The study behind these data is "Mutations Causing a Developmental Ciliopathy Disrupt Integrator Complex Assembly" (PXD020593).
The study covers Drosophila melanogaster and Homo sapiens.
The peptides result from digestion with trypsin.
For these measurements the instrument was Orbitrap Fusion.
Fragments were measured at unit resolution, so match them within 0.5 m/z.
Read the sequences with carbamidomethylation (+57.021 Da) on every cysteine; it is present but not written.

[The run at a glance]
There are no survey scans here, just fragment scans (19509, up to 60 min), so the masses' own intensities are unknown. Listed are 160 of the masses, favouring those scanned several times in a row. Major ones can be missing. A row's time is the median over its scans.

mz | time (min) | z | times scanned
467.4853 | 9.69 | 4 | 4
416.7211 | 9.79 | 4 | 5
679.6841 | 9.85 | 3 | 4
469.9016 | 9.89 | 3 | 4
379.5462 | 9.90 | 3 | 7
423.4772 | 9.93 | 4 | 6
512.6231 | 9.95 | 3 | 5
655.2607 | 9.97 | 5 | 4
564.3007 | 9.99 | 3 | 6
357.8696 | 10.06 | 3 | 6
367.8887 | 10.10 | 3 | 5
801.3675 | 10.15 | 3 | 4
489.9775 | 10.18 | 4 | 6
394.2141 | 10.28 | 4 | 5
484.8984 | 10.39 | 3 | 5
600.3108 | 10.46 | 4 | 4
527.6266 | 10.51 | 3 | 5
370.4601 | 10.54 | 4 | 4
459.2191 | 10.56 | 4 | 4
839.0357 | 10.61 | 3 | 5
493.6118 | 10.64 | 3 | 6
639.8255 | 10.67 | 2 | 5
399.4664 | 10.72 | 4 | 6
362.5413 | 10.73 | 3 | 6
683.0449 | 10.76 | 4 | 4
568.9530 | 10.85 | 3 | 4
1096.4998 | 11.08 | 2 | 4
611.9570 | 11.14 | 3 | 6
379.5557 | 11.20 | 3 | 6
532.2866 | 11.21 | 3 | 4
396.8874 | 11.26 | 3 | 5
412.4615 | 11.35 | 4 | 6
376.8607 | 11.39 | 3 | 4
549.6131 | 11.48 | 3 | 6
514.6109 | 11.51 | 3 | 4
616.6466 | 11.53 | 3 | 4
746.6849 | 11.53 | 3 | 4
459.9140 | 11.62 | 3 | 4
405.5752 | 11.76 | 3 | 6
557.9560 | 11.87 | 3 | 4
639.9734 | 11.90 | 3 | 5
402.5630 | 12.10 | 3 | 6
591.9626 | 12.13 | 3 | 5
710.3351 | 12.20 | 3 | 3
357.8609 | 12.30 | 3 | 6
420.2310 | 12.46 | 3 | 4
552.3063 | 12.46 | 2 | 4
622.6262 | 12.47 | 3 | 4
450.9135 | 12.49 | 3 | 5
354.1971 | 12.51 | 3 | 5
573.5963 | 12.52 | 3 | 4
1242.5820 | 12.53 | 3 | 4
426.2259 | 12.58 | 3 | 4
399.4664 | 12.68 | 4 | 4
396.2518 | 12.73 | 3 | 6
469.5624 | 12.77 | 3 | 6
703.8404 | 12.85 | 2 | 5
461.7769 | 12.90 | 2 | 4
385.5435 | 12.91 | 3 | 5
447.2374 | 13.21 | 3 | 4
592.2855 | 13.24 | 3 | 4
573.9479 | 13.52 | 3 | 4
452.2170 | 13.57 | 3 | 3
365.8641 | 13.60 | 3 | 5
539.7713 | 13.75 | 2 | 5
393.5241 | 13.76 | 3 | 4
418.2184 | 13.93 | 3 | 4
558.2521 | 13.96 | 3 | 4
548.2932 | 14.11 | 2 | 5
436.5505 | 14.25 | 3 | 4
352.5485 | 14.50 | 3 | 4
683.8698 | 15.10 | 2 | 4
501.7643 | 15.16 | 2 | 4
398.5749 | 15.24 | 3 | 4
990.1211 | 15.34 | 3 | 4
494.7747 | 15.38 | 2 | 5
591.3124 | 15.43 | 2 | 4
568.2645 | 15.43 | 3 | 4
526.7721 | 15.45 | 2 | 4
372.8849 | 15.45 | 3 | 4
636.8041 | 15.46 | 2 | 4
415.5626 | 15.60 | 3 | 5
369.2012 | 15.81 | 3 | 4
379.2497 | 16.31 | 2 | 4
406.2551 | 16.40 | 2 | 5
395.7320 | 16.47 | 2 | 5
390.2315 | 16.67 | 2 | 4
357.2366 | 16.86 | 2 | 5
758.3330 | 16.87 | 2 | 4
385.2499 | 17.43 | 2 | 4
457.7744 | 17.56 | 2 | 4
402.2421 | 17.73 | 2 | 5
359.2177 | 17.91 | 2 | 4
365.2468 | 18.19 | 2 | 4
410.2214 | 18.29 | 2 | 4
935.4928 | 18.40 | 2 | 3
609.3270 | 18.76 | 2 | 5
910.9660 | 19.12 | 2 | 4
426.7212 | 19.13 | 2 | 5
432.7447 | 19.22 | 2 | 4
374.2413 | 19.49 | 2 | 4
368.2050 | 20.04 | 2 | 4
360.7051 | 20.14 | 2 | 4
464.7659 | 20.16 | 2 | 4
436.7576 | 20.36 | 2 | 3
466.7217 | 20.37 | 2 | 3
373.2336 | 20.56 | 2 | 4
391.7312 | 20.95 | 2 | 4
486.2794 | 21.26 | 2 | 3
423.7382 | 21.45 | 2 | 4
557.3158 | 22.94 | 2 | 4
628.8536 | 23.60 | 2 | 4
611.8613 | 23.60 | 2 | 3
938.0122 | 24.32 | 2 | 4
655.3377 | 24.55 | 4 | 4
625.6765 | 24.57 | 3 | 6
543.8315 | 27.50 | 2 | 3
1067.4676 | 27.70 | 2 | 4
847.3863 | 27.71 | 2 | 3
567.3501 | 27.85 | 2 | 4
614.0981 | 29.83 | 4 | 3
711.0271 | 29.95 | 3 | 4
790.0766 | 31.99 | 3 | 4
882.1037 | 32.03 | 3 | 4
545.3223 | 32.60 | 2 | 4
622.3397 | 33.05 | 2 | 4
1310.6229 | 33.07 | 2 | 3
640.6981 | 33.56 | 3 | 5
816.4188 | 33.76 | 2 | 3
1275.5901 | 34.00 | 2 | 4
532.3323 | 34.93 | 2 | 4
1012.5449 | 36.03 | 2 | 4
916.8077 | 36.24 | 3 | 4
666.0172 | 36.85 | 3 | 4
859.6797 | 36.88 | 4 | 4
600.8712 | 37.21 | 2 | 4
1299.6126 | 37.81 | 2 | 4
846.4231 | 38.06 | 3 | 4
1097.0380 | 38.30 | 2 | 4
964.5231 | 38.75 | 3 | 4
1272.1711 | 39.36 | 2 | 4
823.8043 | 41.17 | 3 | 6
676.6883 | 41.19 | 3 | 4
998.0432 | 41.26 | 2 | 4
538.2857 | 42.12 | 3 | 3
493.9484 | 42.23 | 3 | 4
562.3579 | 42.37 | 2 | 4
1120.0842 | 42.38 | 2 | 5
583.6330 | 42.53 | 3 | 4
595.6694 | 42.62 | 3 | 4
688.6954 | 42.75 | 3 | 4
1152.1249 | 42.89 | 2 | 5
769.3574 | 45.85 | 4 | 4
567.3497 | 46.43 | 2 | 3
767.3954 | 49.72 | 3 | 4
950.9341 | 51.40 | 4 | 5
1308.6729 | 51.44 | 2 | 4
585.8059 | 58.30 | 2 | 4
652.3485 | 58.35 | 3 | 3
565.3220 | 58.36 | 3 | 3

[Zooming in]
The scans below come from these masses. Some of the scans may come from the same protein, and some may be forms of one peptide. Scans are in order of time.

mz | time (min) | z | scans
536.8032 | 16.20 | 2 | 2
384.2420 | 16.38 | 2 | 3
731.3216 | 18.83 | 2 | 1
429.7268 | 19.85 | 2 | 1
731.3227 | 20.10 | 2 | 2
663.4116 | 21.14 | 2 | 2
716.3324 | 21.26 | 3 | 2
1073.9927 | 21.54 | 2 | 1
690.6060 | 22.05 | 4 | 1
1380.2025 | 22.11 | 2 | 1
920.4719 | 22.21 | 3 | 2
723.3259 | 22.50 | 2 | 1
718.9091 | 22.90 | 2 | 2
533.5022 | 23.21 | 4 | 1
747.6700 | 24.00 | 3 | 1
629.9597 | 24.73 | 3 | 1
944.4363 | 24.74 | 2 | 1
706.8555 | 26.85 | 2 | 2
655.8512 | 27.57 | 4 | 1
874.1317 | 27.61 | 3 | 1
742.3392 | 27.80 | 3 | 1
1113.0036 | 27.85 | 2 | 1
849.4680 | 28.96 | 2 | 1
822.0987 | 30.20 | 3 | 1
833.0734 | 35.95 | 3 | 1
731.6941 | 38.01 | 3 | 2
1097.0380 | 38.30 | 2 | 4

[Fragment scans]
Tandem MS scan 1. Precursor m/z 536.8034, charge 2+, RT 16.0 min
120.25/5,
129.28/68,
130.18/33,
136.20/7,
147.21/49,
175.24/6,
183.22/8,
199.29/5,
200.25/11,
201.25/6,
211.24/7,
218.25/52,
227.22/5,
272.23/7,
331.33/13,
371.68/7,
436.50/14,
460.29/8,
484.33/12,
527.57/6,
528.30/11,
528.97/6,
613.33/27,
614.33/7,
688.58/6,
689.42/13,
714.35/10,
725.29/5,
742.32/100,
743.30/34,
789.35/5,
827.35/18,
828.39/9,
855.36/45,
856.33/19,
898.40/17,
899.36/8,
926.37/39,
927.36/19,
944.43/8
Ranking: {"RDLVEEIAK": "high, 99%"}
Fragment matches: 129.28 a1 or y1-18, 147.21 y1, 200.25 y2-18, 218.25 y2, 272.23 b2, 331.33 y3, 460.29 y4, 484.33 b4, 613.33 b5, 614.33 b5 isotope, 688.58 y6, 714.35 a6, 725.29 b6-17, 742.32 b6, 743.30 b6 isotope, 855.36 b7, 856.33 b7 isotope, 898.40 y8-18 or a8, 926.37 b8, 927.36 b8 isotope

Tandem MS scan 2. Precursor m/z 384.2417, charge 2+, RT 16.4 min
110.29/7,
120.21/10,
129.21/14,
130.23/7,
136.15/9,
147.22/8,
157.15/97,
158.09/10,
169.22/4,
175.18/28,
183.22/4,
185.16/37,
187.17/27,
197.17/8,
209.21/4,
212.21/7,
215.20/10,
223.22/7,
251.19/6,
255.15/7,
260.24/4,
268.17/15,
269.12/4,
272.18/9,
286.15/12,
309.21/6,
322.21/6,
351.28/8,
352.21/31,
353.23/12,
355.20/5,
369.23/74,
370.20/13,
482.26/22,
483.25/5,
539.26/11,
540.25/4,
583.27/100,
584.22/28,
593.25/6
Ranking: {"AITLPPR": "high, 99%"}
Fragment matches: 157.15 a2, 175.18 y1, 185.16 b2, 255.15 y2-17, 268.17 b3-18, 272.18 y2, 286.15 b3, 351.28 y3-18, 352.21 y3-17, 369.23 y3, 370.20 y3 isotope, 482.26 y4, 483.25 y4 isotope, 583.27 y5, 584.22 y5 isotope, 593.25 b6

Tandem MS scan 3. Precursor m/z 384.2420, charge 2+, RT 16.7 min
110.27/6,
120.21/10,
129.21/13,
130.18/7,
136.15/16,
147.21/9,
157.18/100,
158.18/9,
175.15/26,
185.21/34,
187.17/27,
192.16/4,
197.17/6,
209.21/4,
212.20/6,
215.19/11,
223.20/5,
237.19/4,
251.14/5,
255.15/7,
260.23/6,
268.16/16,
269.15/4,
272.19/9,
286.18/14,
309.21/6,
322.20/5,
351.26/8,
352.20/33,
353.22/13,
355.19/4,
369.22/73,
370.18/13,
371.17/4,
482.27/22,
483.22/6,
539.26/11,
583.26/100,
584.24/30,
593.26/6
The same precursor as scan 2 and at about the same time. Shared peaks include scan 2's b2, b3, b6, y1, y2, y3, y4 and y5.
Ranking: {"AITLPPR": "high, 99%"}
Fragment matches: 157.18 a2, 175.15 y1, 185.21 b2, 255.15 y2-17, 268.16 b3-18, 272.19 y2, 286.18 b3, 351.26 y3-18, 352.20 y3-17, 369.22 y3, 370.18 y3 isotope, 482.27 y4, 483.22 y4 isotope, 583.26 y5, 584.24 y5 isotope, 593.26 b6

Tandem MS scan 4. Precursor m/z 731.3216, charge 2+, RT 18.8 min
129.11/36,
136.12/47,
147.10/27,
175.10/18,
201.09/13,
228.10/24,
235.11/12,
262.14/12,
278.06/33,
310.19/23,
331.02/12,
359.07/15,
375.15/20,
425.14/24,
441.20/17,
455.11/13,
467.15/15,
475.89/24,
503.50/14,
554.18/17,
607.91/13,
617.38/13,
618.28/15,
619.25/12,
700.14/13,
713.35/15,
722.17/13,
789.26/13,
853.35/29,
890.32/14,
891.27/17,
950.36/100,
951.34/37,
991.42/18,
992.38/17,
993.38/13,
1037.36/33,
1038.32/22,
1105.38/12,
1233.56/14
Ranking: {"YNM(ox)SPPSDLMYK": "high, 99%"}
Fragment matches: 129.11 y1-18, 147.10 y1, 278.06 b2, 310.19 y2, 425.14 b3, 441.20 y3, 475.89 y8^2, 554.18 y4, 722.17 prec-18^2, 853.35 y7, 890.32 b8-18, 891.27 b8-17, 950.36 y8, 951.34 y8 isotope, 1037.36 y9, 1038.32 y9 isotope

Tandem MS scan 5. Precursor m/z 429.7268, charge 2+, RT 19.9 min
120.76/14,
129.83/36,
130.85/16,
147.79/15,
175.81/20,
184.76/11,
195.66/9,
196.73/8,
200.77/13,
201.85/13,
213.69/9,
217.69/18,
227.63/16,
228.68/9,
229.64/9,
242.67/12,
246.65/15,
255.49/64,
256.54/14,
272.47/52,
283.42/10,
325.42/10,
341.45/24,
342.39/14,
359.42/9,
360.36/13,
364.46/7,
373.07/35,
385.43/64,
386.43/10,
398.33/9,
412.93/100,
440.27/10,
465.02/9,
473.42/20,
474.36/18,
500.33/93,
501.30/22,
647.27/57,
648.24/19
Ranking: {"NPFDIPR": "high, 99%"}
Fragment matches: 272.47 y2, 341.45 b3-18, 359.42 b3, 373.07 y6^2, 385.43 y3, 386.43 y3 isotope, 500.33 y4, 501.30 y4 isotope, 647.27 y5, 648.24 y5 isotope

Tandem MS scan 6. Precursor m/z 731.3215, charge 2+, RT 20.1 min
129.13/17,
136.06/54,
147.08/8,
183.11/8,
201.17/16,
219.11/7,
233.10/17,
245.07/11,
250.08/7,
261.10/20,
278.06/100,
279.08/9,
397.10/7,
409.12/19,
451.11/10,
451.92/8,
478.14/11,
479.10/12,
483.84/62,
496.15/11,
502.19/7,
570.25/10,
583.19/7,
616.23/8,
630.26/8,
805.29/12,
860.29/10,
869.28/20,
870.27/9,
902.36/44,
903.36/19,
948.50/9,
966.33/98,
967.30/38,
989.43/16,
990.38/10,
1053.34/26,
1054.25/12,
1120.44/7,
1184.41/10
Ranking: {"YNMSPPSDLM(ox)YK": "high, 99%"}
Fragment matches: 147.08 y1, 250.08 a2, 261.10 b2-17, 278.06 b2, 409.12 b3, 478.14 b4-18, 479.10 b4-17, 483.84 y8^2, 496.15 b4, 570.25 y4, 869.28 y7, 870.27 y7 isotope, 966.33 y8, 967.30 y8 isotope, 1053.34 y9, 1054.25 y9 isotope, 1184.41 y10

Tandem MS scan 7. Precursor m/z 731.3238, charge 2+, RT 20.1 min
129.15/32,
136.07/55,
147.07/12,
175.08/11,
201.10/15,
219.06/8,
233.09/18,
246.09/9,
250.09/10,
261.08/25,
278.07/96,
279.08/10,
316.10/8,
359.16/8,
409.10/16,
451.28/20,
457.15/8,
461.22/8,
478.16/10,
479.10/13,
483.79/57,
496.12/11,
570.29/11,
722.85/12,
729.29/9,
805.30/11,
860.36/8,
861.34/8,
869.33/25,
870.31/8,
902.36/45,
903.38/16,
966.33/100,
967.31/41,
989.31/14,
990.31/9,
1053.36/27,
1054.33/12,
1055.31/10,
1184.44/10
The same precursor as scan 6 and at about the same time. The peaks in common include scan 6's b4, y1, y4, y7, y8, y8^2, y9 and y10.
Ranking: {"YNMSPPSDLM(ox)YK": "high, 99%"}
Fragment matches: 129.15 y1-18, 147.07 y1, 250.09 a2, 261.08 b2-17, 278.07 b2, 409.10 b3, 457.15 y3, 478.16 b4-18, 479.10 b4-17, 483.79 y8^2, 496.12 b4, 570.29 y4, 869.33 y7, 870.31 y7 isotope, 966.33 y8, 967.31 y8 isotope, 1053.36 y9, 1054.33 y9 isotope, 1184.44 y10

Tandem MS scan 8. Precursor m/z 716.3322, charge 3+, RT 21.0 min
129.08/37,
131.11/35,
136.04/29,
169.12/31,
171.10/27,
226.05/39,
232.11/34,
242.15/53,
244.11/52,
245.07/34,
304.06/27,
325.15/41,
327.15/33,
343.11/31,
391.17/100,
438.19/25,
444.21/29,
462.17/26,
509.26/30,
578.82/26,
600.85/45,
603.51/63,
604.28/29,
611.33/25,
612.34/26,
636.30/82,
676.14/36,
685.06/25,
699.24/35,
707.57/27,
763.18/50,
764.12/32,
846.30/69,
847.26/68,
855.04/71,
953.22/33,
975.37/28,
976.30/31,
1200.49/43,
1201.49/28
Ranking: {"DKHMVMVDEADLSDVAPM(ox)K": "fairly high, 90%"}
Fragment matches: 129.08 y1-18, 226.05 b2-18, 244.11 b2, 391.17 y3, 444.21 y4-18, 462.17 y4, 578.82 b10^2, 611.33 b5, 636.30 b11^2, 676.14 y6, 763.18 y7, 764.12 y7 isotope

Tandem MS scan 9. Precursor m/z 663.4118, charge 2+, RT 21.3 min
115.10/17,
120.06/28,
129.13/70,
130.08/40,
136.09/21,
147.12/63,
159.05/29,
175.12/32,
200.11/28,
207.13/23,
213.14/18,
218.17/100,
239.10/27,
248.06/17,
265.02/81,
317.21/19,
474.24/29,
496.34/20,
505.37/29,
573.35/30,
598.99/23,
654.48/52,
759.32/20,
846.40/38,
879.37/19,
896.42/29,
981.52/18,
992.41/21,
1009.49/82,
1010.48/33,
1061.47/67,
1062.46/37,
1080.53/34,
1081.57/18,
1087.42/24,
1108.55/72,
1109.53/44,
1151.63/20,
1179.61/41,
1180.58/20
Ranking: {"ETLLRPVSLVAK": "fairly high, 90%"}
Fragment matches: 147.12 y1, 200.11 y2-18, 213.14 b2-18, 218.17 y2, 317.21 y3, 505.37 b9^2, 598.99 y11^2, 654.48 prec-18^2, 879.37 b8-17, 896.42 b8, 981.52 a9, 992.41 b9-17, 1009.49 b9, 1010.48 b9 isotope, 1108.55 b10, 1109.53 b10 isotope, 1151.63 a11, 1179.61 b11, 1180.58 b11 isotope

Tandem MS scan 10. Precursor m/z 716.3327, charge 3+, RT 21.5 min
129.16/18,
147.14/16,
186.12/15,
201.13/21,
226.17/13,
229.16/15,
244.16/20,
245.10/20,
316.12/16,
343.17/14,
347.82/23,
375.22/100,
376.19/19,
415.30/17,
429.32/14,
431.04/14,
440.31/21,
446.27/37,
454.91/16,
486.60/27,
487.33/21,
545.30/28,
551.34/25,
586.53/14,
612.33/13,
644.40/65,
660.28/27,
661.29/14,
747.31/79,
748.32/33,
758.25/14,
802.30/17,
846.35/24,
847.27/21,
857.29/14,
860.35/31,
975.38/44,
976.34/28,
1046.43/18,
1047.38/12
Ranking: {"DKHM(ox)VMVDEADLSDVAPMK": "low, 60%", "DKHMVM(ox)VDEADLSDVAPMK": "low, 40%"}
Fragment matches, taking the likeliest candidate: 147.14 y1, 244.16 b2, 375.22 y3, 376.19 y3 isotope, 429.32 b7^2, 446.27 y4, 486.60 b8^2, 545.30 y5, 551.34 b9^2, 644.40 b11^2, 660.28 y6, 661.29 y6 isotope, 747.31 y7, 748.32 y7 isotope, 758.25 b6, 857.29 b7, 860.35 y8, 975.38 y9, 976.34 y9 isotope, 1046.43 y10, 1047.38 y10 isotope

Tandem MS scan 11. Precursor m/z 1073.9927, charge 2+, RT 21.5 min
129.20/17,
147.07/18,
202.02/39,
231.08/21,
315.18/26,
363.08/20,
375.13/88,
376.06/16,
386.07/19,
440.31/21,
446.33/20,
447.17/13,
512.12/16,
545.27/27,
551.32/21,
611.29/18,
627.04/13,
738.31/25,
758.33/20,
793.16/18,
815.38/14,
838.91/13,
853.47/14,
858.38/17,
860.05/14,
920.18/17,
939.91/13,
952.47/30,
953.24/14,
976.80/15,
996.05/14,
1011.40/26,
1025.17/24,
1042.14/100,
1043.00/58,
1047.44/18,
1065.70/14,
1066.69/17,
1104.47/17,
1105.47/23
Ranking: {"DKHMVM(ox)VDEADLSDVAPMK": "fairly high, 95%", "DKHM(ox)VMVDEADLSDVAPMK": "very low, 5%"}
Fragment matches, taking the likeliest candidate: 147.07 y1, 363.08 b3-18, 375.13 y3, 376.06 y3 isotope, 446.33 y4, 512.12 b4, 545.27 y5, 551.32 b9^2, 611.29 b5, 758.33 b6, 952.47 y17^2

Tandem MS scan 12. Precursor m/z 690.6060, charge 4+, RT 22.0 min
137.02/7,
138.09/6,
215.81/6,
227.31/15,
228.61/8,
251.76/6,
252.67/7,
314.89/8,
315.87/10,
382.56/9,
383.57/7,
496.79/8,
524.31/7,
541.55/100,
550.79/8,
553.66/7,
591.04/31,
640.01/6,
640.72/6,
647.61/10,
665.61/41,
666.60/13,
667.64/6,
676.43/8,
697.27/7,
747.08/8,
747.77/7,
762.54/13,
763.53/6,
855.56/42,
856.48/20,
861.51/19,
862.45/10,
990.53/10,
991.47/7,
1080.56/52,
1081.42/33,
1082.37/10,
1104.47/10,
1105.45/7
Ranking: {"LHGEIDPVENYTIVVPQPTHQSSAK": "fairly high, 90%"}
Fragment matches: 591.04 y16^3, 640.01 y12^2, 665.61 b6, 666.60 b6 isotope, 747.08 y14^2, 762.54 b7, 763.53 b7 isotope, 855.56 y8, 856.48 y8 isotope, 861.51 b8, 862.45 b8 isotope, 990.53 b9, 991.47 b9 isotope, 1080.56 y10, 1081.42 y10 isotope, 1104.47 b10, 1105.45 b10 isotope

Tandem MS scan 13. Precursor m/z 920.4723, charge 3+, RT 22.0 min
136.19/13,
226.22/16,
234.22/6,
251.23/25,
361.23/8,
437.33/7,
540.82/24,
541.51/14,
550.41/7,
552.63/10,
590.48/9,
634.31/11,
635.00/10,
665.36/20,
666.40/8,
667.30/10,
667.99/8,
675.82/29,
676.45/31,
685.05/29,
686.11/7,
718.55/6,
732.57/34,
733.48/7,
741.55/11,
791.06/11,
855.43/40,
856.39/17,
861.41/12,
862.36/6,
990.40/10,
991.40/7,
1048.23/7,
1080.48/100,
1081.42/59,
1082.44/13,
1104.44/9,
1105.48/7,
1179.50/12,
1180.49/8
The same neutral mass as scan 12, at another charge and at about the same time. The peaks in common include scan 12's b6, b8, b9, b10, y8 and y10.
Ranking: {"LHGEIDPVENYTIVVPQPTHQSSAK": "high, 99%"}
Fragment matches: 136.19 immonium Y, 251.23 b2, 437.33 b4, 540.82 y10^2, 550.41 b5, 552.63 b10^2 or y15^3, 590.48 y11^2, 634.31 b11^2, 665.36 b6, 666.40 b6 isotope, 675.82 b12-18^2, 685.05 b12^2, 732.57 b13-18^2, 741.55 b13^2, 791.06 b14^2, 855.43 y8, 856.39 y8 isotope, 861.41 b8, 862.36 b8 isotope, 990.40 b9, 991.40 b9 isotope, 1048.23 y19^2, 1080.48 y10, 1081.42 y10 isotope, 1104.44 b10, 1179.50 y11, 1180.49 y11 isotope

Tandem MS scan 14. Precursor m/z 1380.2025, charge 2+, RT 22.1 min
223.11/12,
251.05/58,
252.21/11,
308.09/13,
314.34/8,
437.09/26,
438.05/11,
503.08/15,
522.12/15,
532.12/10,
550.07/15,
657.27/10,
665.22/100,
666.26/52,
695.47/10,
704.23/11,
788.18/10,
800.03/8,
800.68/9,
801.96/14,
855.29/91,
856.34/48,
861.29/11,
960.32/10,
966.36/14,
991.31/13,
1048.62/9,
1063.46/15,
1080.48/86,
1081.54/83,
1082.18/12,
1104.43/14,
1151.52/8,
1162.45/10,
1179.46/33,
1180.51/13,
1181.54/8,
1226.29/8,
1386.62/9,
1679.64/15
Same neutral mass as scan 12, in a different charge state and at about the same time. Recurring here: that scan's b6, b8, b10, y8 and y10.
Ranking: {"LHGEIDPVENYTIVVPQPTHQSSAK": "fairly high, 90%"}
Fragment matches: 223.11 a2, 251.05 b2, 308.09 b3, 437.09 b4, 503.08 y5-17, 522.12 a5, 532.12 b5-18, 550.07 b5, 657.27 y6, 665.22 b6, 666.26 b6 isotope, 855.29 y8, 856.34 y8 isotope, 861.29 b8, 966.36 y9-17, 1063.46 y10-17, 1080.48 y10, 1104.43 b10, 1162.45 y11-17 or y21^2, 1179.46 y11, 1180.51 y11 isotope, 1679.64 b15

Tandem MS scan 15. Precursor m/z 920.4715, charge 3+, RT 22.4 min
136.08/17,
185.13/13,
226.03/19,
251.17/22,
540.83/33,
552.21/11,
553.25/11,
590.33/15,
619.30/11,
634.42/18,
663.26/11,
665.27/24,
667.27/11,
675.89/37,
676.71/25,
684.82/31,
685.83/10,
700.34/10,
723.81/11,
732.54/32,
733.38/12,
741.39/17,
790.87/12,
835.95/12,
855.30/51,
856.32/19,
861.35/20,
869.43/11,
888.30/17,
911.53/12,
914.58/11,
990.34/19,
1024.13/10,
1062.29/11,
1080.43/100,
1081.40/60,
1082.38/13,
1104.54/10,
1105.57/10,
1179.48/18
Same neutral mass as scan 14, at another charge and at about the same time. The peaks in common include scan 14's b2, b6, b8, b10, y8, y10 and y11.
Ranking: {"LHGEIDPVENYTIVVPQPTHQSSAK": "high, 99%"}
Fragment matches: 136.08 immonium Y, 251.17 b2, 540.83 y10^2, 590.33 y11^2, 634.42 b11^2, 665.27 b6, 675.89 b12-18^2, 684.82 b12^2, 732.54 b13-18^2, 741.39 b13^2, 790.87 b14^2, 855.30 y8, 856.32 y8 isotope, 861.35 b8, 914.58 prec-18^3, 990.34 b9, 1080.43 y10, 1081.40 y10 isotope, 1104.54 b10, 1105.57 y20^2, 1179.48 y11

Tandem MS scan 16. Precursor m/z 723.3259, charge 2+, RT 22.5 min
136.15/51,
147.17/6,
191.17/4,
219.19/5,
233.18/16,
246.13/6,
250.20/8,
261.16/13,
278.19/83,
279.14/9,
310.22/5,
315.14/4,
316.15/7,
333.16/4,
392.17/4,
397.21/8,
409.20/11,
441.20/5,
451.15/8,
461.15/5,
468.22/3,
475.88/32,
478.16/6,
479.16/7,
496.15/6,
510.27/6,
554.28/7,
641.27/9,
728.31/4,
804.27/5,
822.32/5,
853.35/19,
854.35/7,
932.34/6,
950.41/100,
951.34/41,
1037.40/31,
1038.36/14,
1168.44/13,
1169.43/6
Compared with scan 6, this peptide measures about 15.99 Da lighter. Shared peaks include that scan's b2, b3, b4 and y1. Moved by the same mass, divided by the ion's charge: that scan's y4 to 554.28, y7 to 853.35, y8 to 950.41, y8^2 to 475.88, y9 to 1037.40.
Ranking: {"YNMSPPSDLMYK": "high, 99%"}
Fragment matches: 147.17 y1, 250.20 a2, 261.16 b2-17, 278.19 b2, 310.22 y2, 392.17 b3-17, 409.20 b3, 441.20 y3, 468.22 a4, 475.88 y8^2, 478.16 b4-18, 479.16 b4-17, 496.15 b4, 510.27 y9-18^2, 554.28 y4, 853.35 y7, 854.35 y7 isotope, 932.34 y8-18, 950.41 y8, 951.34 y8 isotope, 1037.40 y9, 1038.36 y9 isotope, 1168.44 y10, 1169.43 y10 isotope

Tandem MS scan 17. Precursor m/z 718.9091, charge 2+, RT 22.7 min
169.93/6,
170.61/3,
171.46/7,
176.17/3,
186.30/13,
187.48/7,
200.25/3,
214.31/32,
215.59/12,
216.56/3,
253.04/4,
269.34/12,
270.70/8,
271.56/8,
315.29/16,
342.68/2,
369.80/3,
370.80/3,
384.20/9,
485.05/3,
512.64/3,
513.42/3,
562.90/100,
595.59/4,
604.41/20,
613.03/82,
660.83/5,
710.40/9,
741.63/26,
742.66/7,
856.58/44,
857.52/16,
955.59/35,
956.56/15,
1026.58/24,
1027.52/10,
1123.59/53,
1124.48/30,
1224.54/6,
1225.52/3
Ranking: {"VLTPAVDEPQLVR": "high, 99%"}
Fragment matches: 595.59 y5-17, 613.03 y11^2, 741.63 y6, 742.66 y6 isotope, 856.58 y7, 857.52 y7 isotope, 955.59 y8, 956.56 y8 isotope, 1026.58 y9, 1027.52 y9 isotope, 1123.59 y10, 1124.48 y10 isotope, 1224.54 y11, 1225.52 y11 isotope

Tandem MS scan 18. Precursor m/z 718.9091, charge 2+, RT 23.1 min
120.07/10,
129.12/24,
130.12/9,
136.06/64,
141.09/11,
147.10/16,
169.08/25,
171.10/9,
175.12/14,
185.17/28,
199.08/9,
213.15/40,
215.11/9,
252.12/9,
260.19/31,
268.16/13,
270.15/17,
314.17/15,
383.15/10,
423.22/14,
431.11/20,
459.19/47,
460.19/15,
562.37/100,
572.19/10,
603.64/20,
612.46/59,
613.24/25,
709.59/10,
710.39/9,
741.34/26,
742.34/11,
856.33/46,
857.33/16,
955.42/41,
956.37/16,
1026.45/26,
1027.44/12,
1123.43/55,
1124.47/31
The same precursor as scan 17 and at about the same time. Recurring here: that scan's y6, y7, y8, y9 and y10.
Ranking: {"VLTPAVDEPQLVR": "high, 99%"}
Fragment matches: 175.12 y1, 185.17 a2, 213.15 b2, 314.17 b3, 383.15 a4, 562.37 y10^2, 612.46 y5 or y11^2, 741.34 y6, 742.34 y6 isotope, 856.33 y7, 857.33 y7 isotope, 955.42 y8, 956.37 y8 isotope, 1026.45 y9, 1027.44 y9 isotope, 1123.43 y10, 1124.47 y10 isotope

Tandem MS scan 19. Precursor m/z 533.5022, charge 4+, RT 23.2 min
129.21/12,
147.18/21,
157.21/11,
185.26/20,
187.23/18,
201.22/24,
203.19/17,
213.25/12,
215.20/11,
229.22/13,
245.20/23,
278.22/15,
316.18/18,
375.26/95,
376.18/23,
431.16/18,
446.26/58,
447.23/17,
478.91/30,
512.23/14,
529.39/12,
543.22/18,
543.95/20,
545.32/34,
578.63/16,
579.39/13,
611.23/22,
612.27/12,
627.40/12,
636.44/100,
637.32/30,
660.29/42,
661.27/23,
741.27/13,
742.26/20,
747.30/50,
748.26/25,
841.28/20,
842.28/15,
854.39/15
Compared with scan 11, the neutral mass is about 15.99 Da lighter. Shared peaks include that scan's b4, b5, y1, y3, y4 and y5. Moved by the same mass, divided by the ion's charge: scan 11's b6 to 742.26, b9^2 to 543.22.
Ranking: {"DKHMVMVDEADLSDVAPMK": "high, 99%"}
Fragment matches: 147.18 y1, 278.22 y2, 375.26 y3, 376.18 y3 isotope, 446.26 y4, 447.23 y4 isotope, 478.91 b8^2, 512.23 b4, 543.22 b9^2, 545.32 y5, 578.63 b10^2, 611.23 b5, 612.27 b5 isotope, 627.40 b11-18^2, 636.44 b11^2, 660.29 y6, 661.27 y6 isotope, 742.26 b6, 747.30 y7, 748.26 y7 isotope, 841.28 b7

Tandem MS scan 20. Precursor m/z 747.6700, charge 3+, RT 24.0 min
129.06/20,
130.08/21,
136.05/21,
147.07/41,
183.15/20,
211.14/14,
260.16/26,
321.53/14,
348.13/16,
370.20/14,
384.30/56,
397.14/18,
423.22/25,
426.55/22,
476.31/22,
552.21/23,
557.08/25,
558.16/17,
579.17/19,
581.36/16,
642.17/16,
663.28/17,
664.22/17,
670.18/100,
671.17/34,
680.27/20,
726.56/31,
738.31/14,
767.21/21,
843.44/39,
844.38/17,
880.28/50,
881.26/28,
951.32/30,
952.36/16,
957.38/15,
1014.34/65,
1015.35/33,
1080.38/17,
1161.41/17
Ranking: {"DSGHCLPIAEM(ox)GNYQEYLK": "high, 99%"}
Fragment matches: 129.06 y1-18, 136.05 immonium Y, 147.07 y1, 260.16 y2, 384.30 b7^2, 397.14 b4, 423.22 y3, 476.31 b9^2, 552.21 y4, 557.08 b5, 581.36 y9^2, 642.17 a6, 663.28 y5-17, 670.18 b6, 671.17 b6 isotope, 680.27 y5, 738.31 y12^2, 767.21 b7, 843.44 y6, 844.38 y6 isotope, 880.28 b8, 881.26 b8 isotope, 951.32 b9, 952.36 b9 isotope, 957.38 y7, 1014.34 y8, 1015.35 y8 isotope, 1080.38 b10, 1161.41 y9

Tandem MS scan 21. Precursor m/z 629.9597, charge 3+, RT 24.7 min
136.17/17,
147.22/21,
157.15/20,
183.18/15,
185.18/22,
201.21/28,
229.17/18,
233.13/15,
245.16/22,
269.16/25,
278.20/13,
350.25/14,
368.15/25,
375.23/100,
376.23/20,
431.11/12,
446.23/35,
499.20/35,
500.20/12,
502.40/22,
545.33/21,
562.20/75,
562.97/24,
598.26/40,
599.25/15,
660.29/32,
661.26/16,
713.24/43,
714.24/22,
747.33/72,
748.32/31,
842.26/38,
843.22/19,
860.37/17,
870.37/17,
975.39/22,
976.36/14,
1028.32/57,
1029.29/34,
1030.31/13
Compared with scan 19, the neutral mass is about 243.12 Da lighter. Recurring here: scan 19's y1, y2, y3, y4, y5, y6 and y7. Moved by the same mass: scan 19's b4 to 269.16 (b2 here), b5 to 368.15 (b3 here), b6 to 499.20 (b4 here), b7 to 598.26 (b5 here).
Ranking: {"HMVMVDEADLSDVAPMK": "high, 99%"}
Fragment matches: 147.22 y1, 269.16 b2, 278.20 y2, 368.15 b3, 375.23 y3, 376.23 y3 isotope, 431.11 y8^2, 446.23 y4, 499.20 b4, 500.20 b4 isotope, 545.33 y5, 562.20 b10-18^2, 598.26 b5, 599.25 b5 isotope, 660.29 y6, 661.26 y6 isotope, 713.24 b6, 714.24 b6 isotope, 747.33 y7, 748.32 y7 isotope, 842.26 b7, 843.22 b7 isotope, 860.37 y8, 975.39 y9, 976.36 y9 isotope, 1028.32 b9, 1029.29 b9 isotope

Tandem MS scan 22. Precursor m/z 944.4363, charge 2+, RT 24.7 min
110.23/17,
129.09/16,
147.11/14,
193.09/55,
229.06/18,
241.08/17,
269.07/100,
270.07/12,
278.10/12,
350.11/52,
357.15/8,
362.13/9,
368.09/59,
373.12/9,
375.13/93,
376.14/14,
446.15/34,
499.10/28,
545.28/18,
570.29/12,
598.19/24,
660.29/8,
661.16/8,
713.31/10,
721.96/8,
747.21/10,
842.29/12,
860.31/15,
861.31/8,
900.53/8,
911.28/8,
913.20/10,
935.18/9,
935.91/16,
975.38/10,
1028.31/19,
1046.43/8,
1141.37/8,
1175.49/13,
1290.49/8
The same neutral mass as scan 21, at another charge and at about the same time. The peaks in common include that scan's y2, y3, y4, y5, y6, y7, y8 and y9.
Ranking: {"HMVMVDEADLSDVAPMK": "high, 99%"}
Fragment matches: 129.09 y1-18, 147.11 y1, 241.08 a2, 269.07 b2, 278.10 y2, 350.11 b3-18, 357.15 y3-18, 368.09 b3, 375.13 y3, 376.14 y3 isotope, 446.15 y4, 499.10 b4, 545.28 y5, 570.29 a5, 598.19 b5, 660.29 y6, 713.31 b6, 721.96 b13^2, 747.21 y7, 842.29 b7, 860.31 y8, 861.31 y8 isotope, 913.20 b8, 935.18 prec-18^2, 975.38 y9, 1028.31 b9, 1046.43 y10, 1141.37 b10, 1175.49 y11, 1290.49 y12

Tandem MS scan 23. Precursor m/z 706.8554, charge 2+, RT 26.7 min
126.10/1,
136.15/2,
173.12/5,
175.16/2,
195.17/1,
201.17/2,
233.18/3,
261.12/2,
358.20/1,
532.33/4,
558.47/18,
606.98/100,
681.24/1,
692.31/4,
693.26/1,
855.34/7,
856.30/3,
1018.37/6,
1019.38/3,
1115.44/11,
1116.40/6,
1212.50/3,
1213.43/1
Ranking: {"SIPPYYCPFLR": "high, 99%"}
Fragment matches: 136.15 immonium Y, 173.12 a2, 175.16 y1, 201.17 b2, 532.33 y4, 558.47 y8^2 or b5, 606.98 y9^2, 692.31 y5, 693.26 y5 isotope, 855.34 y6, 856.30 y6 isotope, 1018.37 y7, 1019.38 y7 isotope, 1115.44 y8, 1116.40 y8 isotope, 1212.50 y9, 1213.43 y9 isotope

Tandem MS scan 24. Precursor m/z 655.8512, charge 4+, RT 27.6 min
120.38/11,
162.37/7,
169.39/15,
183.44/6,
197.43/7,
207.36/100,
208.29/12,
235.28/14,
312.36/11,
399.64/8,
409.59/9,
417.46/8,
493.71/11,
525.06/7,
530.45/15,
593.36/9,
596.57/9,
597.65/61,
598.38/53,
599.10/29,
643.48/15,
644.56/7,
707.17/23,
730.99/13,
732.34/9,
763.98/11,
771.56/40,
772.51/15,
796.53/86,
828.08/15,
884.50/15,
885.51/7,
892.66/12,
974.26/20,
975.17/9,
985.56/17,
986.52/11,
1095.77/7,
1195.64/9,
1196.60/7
Ranking: {"SFPVDKYEIEGCPLTLQILNKR": "high, 99%"}
Fragment matches: 120.38 immonium F, 207.36 a2, 235.28 b2, 417.46 y3, 493.71 y8^2, 530.45 y4, 598.38 y10^2, 643.48 y5, 644.56 y5 isotope, 707.17 y12^2, 730.99 y18^3, 763.98 y19^3, 771.56 y6, 772.51 y6 isotope, 796.53 y20^3, 828.08 y14^2, 884.50 y7, 885.51 y7 isotope, 892.66 y15^2, 974.26 y16^2, 985.56 y8, 986.52 y8 isotope, 1095.77 y18^2, 1195.64 y10, 1196.60 y10 isotope

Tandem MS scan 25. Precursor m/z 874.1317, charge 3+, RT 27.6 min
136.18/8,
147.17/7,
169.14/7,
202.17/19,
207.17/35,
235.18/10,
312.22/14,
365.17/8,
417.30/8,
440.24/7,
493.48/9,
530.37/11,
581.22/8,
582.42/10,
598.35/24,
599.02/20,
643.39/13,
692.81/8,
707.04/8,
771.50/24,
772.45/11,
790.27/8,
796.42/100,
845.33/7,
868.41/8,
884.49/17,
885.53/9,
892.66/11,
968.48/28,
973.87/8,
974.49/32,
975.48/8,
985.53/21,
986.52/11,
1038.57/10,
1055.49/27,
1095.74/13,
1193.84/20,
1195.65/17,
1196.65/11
Same neutral mass as scan 24, in a different charge state and at about the same time. Recurring here: scan 24's y8^2, y10, y10^2, y12^2, y15^2, y16^2, y18^2 and y20^3.
Ranking: {"SFPVDKYEIEGCPLTLQILNKR": "high, 99%"}
Fragment matches: 136.18 immonium Y, 207.17 a2, 235.18 b2, 417.30 y3, 493.48 y8^2, 530.37 y4, 598.35 y10^2, 643.39 y5, 707.04 y12^2, 771.50 y6, 772.45 y6 isotope, 790.27 y20-18^3, 796.42 y20^3, 845.33 y21^3, 868.41 prec-18^3, 884.49 y7, 885.53 y7 isotope, 892.66 y15^2, 968.48 y8-17, 974.49 y16^2, 985.53 y8, 986.52 y8 isotope, 1095.74 y18^2, 1193.84 y20^2, 1195.65 y10, 1196.65 y10 isotope

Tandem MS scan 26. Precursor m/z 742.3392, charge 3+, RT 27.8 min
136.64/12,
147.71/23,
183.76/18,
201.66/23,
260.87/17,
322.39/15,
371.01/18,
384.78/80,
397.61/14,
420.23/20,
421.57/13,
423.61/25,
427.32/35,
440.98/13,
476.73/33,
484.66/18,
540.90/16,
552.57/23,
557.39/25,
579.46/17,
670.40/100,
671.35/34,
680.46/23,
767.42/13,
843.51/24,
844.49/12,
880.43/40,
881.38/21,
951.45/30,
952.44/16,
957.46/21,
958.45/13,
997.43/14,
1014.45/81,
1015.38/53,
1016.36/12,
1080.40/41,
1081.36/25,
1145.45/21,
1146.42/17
Compared with scan 20, this peptide measures about 15.99 Da lighter. Shared peaks include scan 20's b8, b9, b10, y4, y5, y6, y7 and y8. Moved by the same mass: scan 20's y9 to 1145.45.
Ranking: {"DSGHCLPIAEMGNYQEYLK": "high, 99%"}
Fragment matches: 440.98 b8^2, 540.90 b10^2, 552.57 y4, 557.39 b5, 670.40 b6, 671.35 b6 isotope, 680.46 y5, 767.42 b7, 843.51 y6, 844.49 y6 isotope, 880.43 b8, 881.38 b8 isotope, 951.45 b9, 952.44 b9 isotope, 957.46 y7, 958.45 y7 isotope, 997.43 y8-17, 1014.45 y8, 1015.38 y8 isotope, 1080.40 b10, 1081.36 b10 isotope, 1145.45 y9, 1146.42 y9 isotope

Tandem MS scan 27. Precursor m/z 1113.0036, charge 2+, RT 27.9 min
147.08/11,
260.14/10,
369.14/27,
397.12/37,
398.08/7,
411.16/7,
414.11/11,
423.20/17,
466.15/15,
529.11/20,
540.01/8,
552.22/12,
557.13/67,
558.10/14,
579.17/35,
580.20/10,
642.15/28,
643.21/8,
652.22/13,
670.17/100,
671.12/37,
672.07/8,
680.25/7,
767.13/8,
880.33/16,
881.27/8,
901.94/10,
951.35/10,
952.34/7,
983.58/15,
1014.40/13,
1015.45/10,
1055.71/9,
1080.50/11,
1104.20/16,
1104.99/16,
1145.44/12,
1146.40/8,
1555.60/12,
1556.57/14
The same neutral mass as scan 26, at another charge and at about the same time. The peaks in common include that scan's b7, b8, b9, b10, y4, y5, y8 and y9.
Ranking: {"DSGHCLPIAEMGNYQEYLK": "high, 99%"}
Fragment matches: 147.08 y1, 260.14 y2, 369.14 a4, 397.12 b4, 398.08 b4 isotope, 423.20 y3, 529.11 a5, 552.22 y4, 557.13 b5, 558.10 b5 isotope, 642.15 a6, 652.22 b6-18, 670.17 b6, 671.12 b6 isotope, 680.25 y5, 767.13 b7, 880.33 b8, 881.27 b8 isotope, 901.94 b16^2, 951.35 b9, 952.34 b9 isotope, 983.58 y16^2 or b17^2, 1014.40 y8, 1015.45 y8 isotope, 1055.71 y18^2, 1080.50 b10, 1104.20 prec-18^2, 1145.44 y9, 1146.40 y9 isotope, 1555.60 y13, 1556.57 y13 isotope

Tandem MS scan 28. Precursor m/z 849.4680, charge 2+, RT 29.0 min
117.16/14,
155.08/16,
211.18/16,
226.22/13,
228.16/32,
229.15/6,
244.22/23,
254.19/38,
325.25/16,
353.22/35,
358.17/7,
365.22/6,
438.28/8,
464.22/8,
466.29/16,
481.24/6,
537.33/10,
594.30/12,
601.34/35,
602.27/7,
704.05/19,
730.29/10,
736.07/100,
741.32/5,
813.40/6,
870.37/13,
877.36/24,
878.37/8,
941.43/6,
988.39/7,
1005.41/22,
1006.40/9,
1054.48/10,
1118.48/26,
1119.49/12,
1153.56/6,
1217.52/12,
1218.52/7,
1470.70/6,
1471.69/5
Ranking: {"VQPGVVLQFEPM(ox)LPK": "high, 99%"}
Fragment matches: 211.18 b2-17, 226.22 y2-18, 228.16 b2, 244.22 y2, 325.25 b3, 365.22 b4-17, 464.22 b5-17, 481.24 b5, 601.34 y5, 602.27 y5 isotope, 730.29 y6, 736.07 y13^2, 877.36 y7, 878.37 y7 isotope, 988.39 y8-17, 1005.41 y8, 1006.40 y8 isotope, 1118.48 y9, 1119.49 y9 isotope, 1217.52 y10, 1218.52 y10 isotope, 1470.70 y13, 1471.69 y13 isotope

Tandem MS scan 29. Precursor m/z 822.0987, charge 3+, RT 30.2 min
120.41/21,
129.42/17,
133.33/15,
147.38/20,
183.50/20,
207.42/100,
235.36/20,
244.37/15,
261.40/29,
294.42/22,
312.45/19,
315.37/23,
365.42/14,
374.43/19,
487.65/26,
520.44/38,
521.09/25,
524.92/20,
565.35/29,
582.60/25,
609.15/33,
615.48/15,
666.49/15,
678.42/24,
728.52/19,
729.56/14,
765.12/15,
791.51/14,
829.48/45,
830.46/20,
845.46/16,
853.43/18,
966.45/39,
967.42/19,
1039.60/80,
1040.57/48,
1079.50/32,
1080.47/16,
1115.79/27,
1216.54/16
Relative to scan 25, the neutral mass is about 156.10 Da lighter. Shared peaks include that scan's b2. Shifted by that mass: that scan's y3 to 261.40 (y2 here), y4 to 374.43 (y3 here), y5 to 487.65 (y4 here), y6 to 615.48 (y5 here), y7 to 728.52 (y6 here).
Ranking: {"SFPVDKYEIEGCPLTLQILNK": "high, 99%"}
Fragment matches: 120.41 immonium F, 147.38 y1, 235.36 b2, 244.37 y4^2 or y2-17, 261.40 y2, 374.43 y3, 487.65 y4, 520.44 y9^2, 615.48 y5, 728.52 y6, 829.48 y7, 830.46 y7 isotope, 966.45 b8, 967.42 b8 isotope, 1039.60 y9, 1040.57 y9 isotope, 1079.50 b9, 1080.47 b9 isotope, 1115.79 y19^2

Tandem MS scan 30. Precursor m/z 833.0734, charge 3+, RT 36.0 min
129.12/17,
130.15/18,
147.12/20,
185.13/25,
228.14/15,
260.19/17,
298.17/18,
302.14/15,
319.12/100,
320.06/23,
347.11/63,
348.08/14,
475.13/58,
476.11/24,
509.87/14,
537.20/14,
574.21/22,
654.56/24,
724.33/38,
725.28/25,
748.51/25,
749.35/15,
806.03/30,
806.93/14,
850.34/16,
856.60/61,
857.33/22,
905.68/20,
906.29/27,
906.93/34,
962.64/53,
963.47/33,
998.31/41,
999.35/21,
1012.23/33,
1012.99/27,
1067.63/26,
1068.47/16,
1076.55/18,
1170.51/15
Ranking: {"CWQVIVTN(deam)GMHGFELPFGYLK": "fairly high, 95%"}
Fragment matches: 129.12 y1-18, 130.15 y1-17, 147.12 y1, 260.19 y2, 319.12 a2, 347.11 b2, 475.13 b3, 476.11 b3 isotope, 574.21 b4, 654.56 y11^2, 724.33 y6, 748.51 y13^2, 806.03 y14^2, 856.60 y15^2, 906.29 y16^2, 962.64 y17^2, 1012.23 y18^2, 1076.55 y19^2, 1170.51 y10

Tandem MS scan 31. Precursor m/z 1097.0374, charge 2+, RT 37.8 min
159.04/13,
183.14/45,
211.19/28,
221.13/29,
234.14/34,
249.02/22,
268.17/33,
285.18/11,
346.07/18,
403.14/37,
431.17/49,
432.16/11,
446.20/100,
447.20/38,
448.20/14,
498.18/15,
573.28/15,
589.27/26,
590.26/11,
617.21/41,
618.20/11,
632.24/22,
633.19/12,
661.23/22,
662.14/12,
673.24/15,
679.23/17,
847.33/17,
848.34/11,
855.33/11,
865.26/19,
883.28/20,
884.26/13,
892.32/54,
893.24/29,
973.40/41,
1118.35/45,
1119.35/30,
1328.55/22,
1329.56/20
Ranking: {"TFPIGYWPLPEPYWPDSK": "high, 99%"}
Fragment matches: 159.04 immonium W, 221.13 a2, 234.14 y2, 249.02 b2, 346.07 b3, 431.17 a4, 446.20 y4, 447.20 y4 isotope, 498.18 b5-18, 632.24 y5, 633.19 y5 isotope, 661.23 b6-18, 662.14 b6-18 isotope, 679.23 b6, 847.33 b7-18, 848.34 b7-18 isotope, 865.26 b7, 892.32 y7, 893.24 y7 isotope, 973.40 y16^2, 1118.35 y9, 1119.35 y9 isotope, 1328.55 y11, 1329.56 y11 isotope

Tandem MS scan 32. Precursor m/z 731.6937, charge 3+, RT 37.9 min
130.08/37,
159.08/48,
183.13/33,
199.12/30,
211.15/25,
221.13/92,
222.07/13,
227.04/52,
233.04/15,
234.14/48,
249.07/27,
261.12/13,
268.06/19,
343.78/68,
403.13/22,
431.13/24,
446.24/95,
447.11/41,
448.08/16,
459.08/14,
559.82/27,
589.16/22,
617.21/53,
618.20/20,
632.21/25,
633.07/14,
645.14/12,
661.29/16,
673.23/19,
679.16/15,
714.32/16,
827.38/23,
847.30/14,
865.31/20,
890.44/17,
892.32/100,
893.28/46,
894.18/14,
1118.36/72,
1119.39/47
Same neutral mass as scan 31, in a different charge state and at about the same time. Recurring here: scan 31's b2, b6, b7, y2, y4, y5, y7 and y9.
Ranking: {"TFPIGYWPLPEPYWPDSK": "high, 99%"}
Fragment matches: 159.08 immonium W, 221.13 a2, 234.14 y2, 249.07 b2, 446.24 y4, 459.08 b4, 559.82 y9^2, 632.21 y5, 661.29 b6-18, 679.16 b6, 847.30 b7-18, 865.31 b7, 892.32 y7, 893.28 y7 isotope, 1118.36 y9, 1119.39 y9 isotope

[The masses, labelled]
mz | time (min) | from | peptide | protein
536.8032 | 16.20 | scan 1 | RDLVEEIAK | IntS6
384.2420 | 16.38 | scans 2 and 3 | AITLPPR | IntS6
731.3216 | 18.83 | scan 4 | YNM(ox)SPPSDLMYK | IntS6
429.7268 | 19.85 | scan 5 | NPFDIPR | IntS6
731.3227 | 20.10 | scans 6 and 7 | YNMSPPSDLM(ox)YK | IntS6
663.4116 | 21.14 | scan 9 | ETLLRPVSLVAK | IntS6
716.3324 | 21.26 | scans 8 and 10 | DKHMVMVDEADLSDVAPM(ox)K | IntS6
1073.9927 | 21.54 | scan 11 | DKHMVM(ox)VDEADLSDVAPMK (site uncertain) | IntS6
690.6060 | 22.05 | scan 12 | LHGEIDPVENYTIVVPQPTHQSSAK | IntS6
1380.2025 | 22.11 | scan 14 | LHGEIDPVENYTIVVPQPTHQSSAK | IntS6
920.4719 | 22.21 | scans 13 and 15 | LHGEIDPVENYTIVVPQPTHQSSAK | IntS6
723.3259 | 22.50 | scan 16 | YNMSPPSDLMYK | IntS6
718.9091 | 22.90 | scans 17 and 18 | VLTPAVDEPQLVR | IntS6
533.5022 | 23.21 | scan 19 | DKHMVMVDEADLSDVAPMK | IntS6
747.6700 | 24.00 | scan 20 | DSGHCLPIAEM(ox)GNYQEYLK | IntS6
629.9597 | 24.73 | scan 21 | HMVMVDEADLSDVAPMK | IntS6
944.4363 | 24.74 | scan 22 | HMVMVDEADLSDVAPMK | IntS6
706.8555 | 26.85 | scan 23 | SIPPYYCPFLR | IntS6
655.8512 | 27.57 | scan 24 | SFPVDKYEIEGCPLTLQILNKR | IntS6
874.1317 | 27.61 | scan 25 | SFPVDKYEIEGCPLTLQILNKR | IntS6
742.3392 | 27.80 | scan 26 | DSGHCLPIAEMGNYQEYLK | IntS6
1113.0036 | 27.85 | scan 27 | DSGHCLPIAEMGNYQEYLK | IntS6
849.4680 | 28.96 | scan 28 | VQPGVVLQFEPM(ox)LPK | IntS6
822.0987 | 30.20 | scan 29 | SFPVDKYEIEGCPLTLQILNK | IntS6
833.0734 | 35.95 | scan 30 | CWQVIVTN(deam)GMHGFELPFGYLK | IntS6
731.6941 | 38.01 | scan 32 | TFPIGYWPLPEPYWPDSK | IntS6
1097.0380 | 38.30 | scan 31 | TFPIGYWPLPEPYWPDSK | IntS6

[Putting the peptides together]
- Scans 1, 2, 3, 4, 5, 6, 7, 8, 9, 10, 11, 12, 13, 14, 15, 16, 17, 18, 19, 20, 21, 22, 23, 24, 25, 26, 27, 28, 29, 30, 31 and 32: 16 peptides of Integrator complex subunit 6 (IntS6, Q9W485, Drosophila melanogaster). These scans cover residues 229-243, 295-319, 327-361, 366-386, 417-428, 435-445, 538-562, 566-581, 584-614 and 640-658 of its 1284 residues.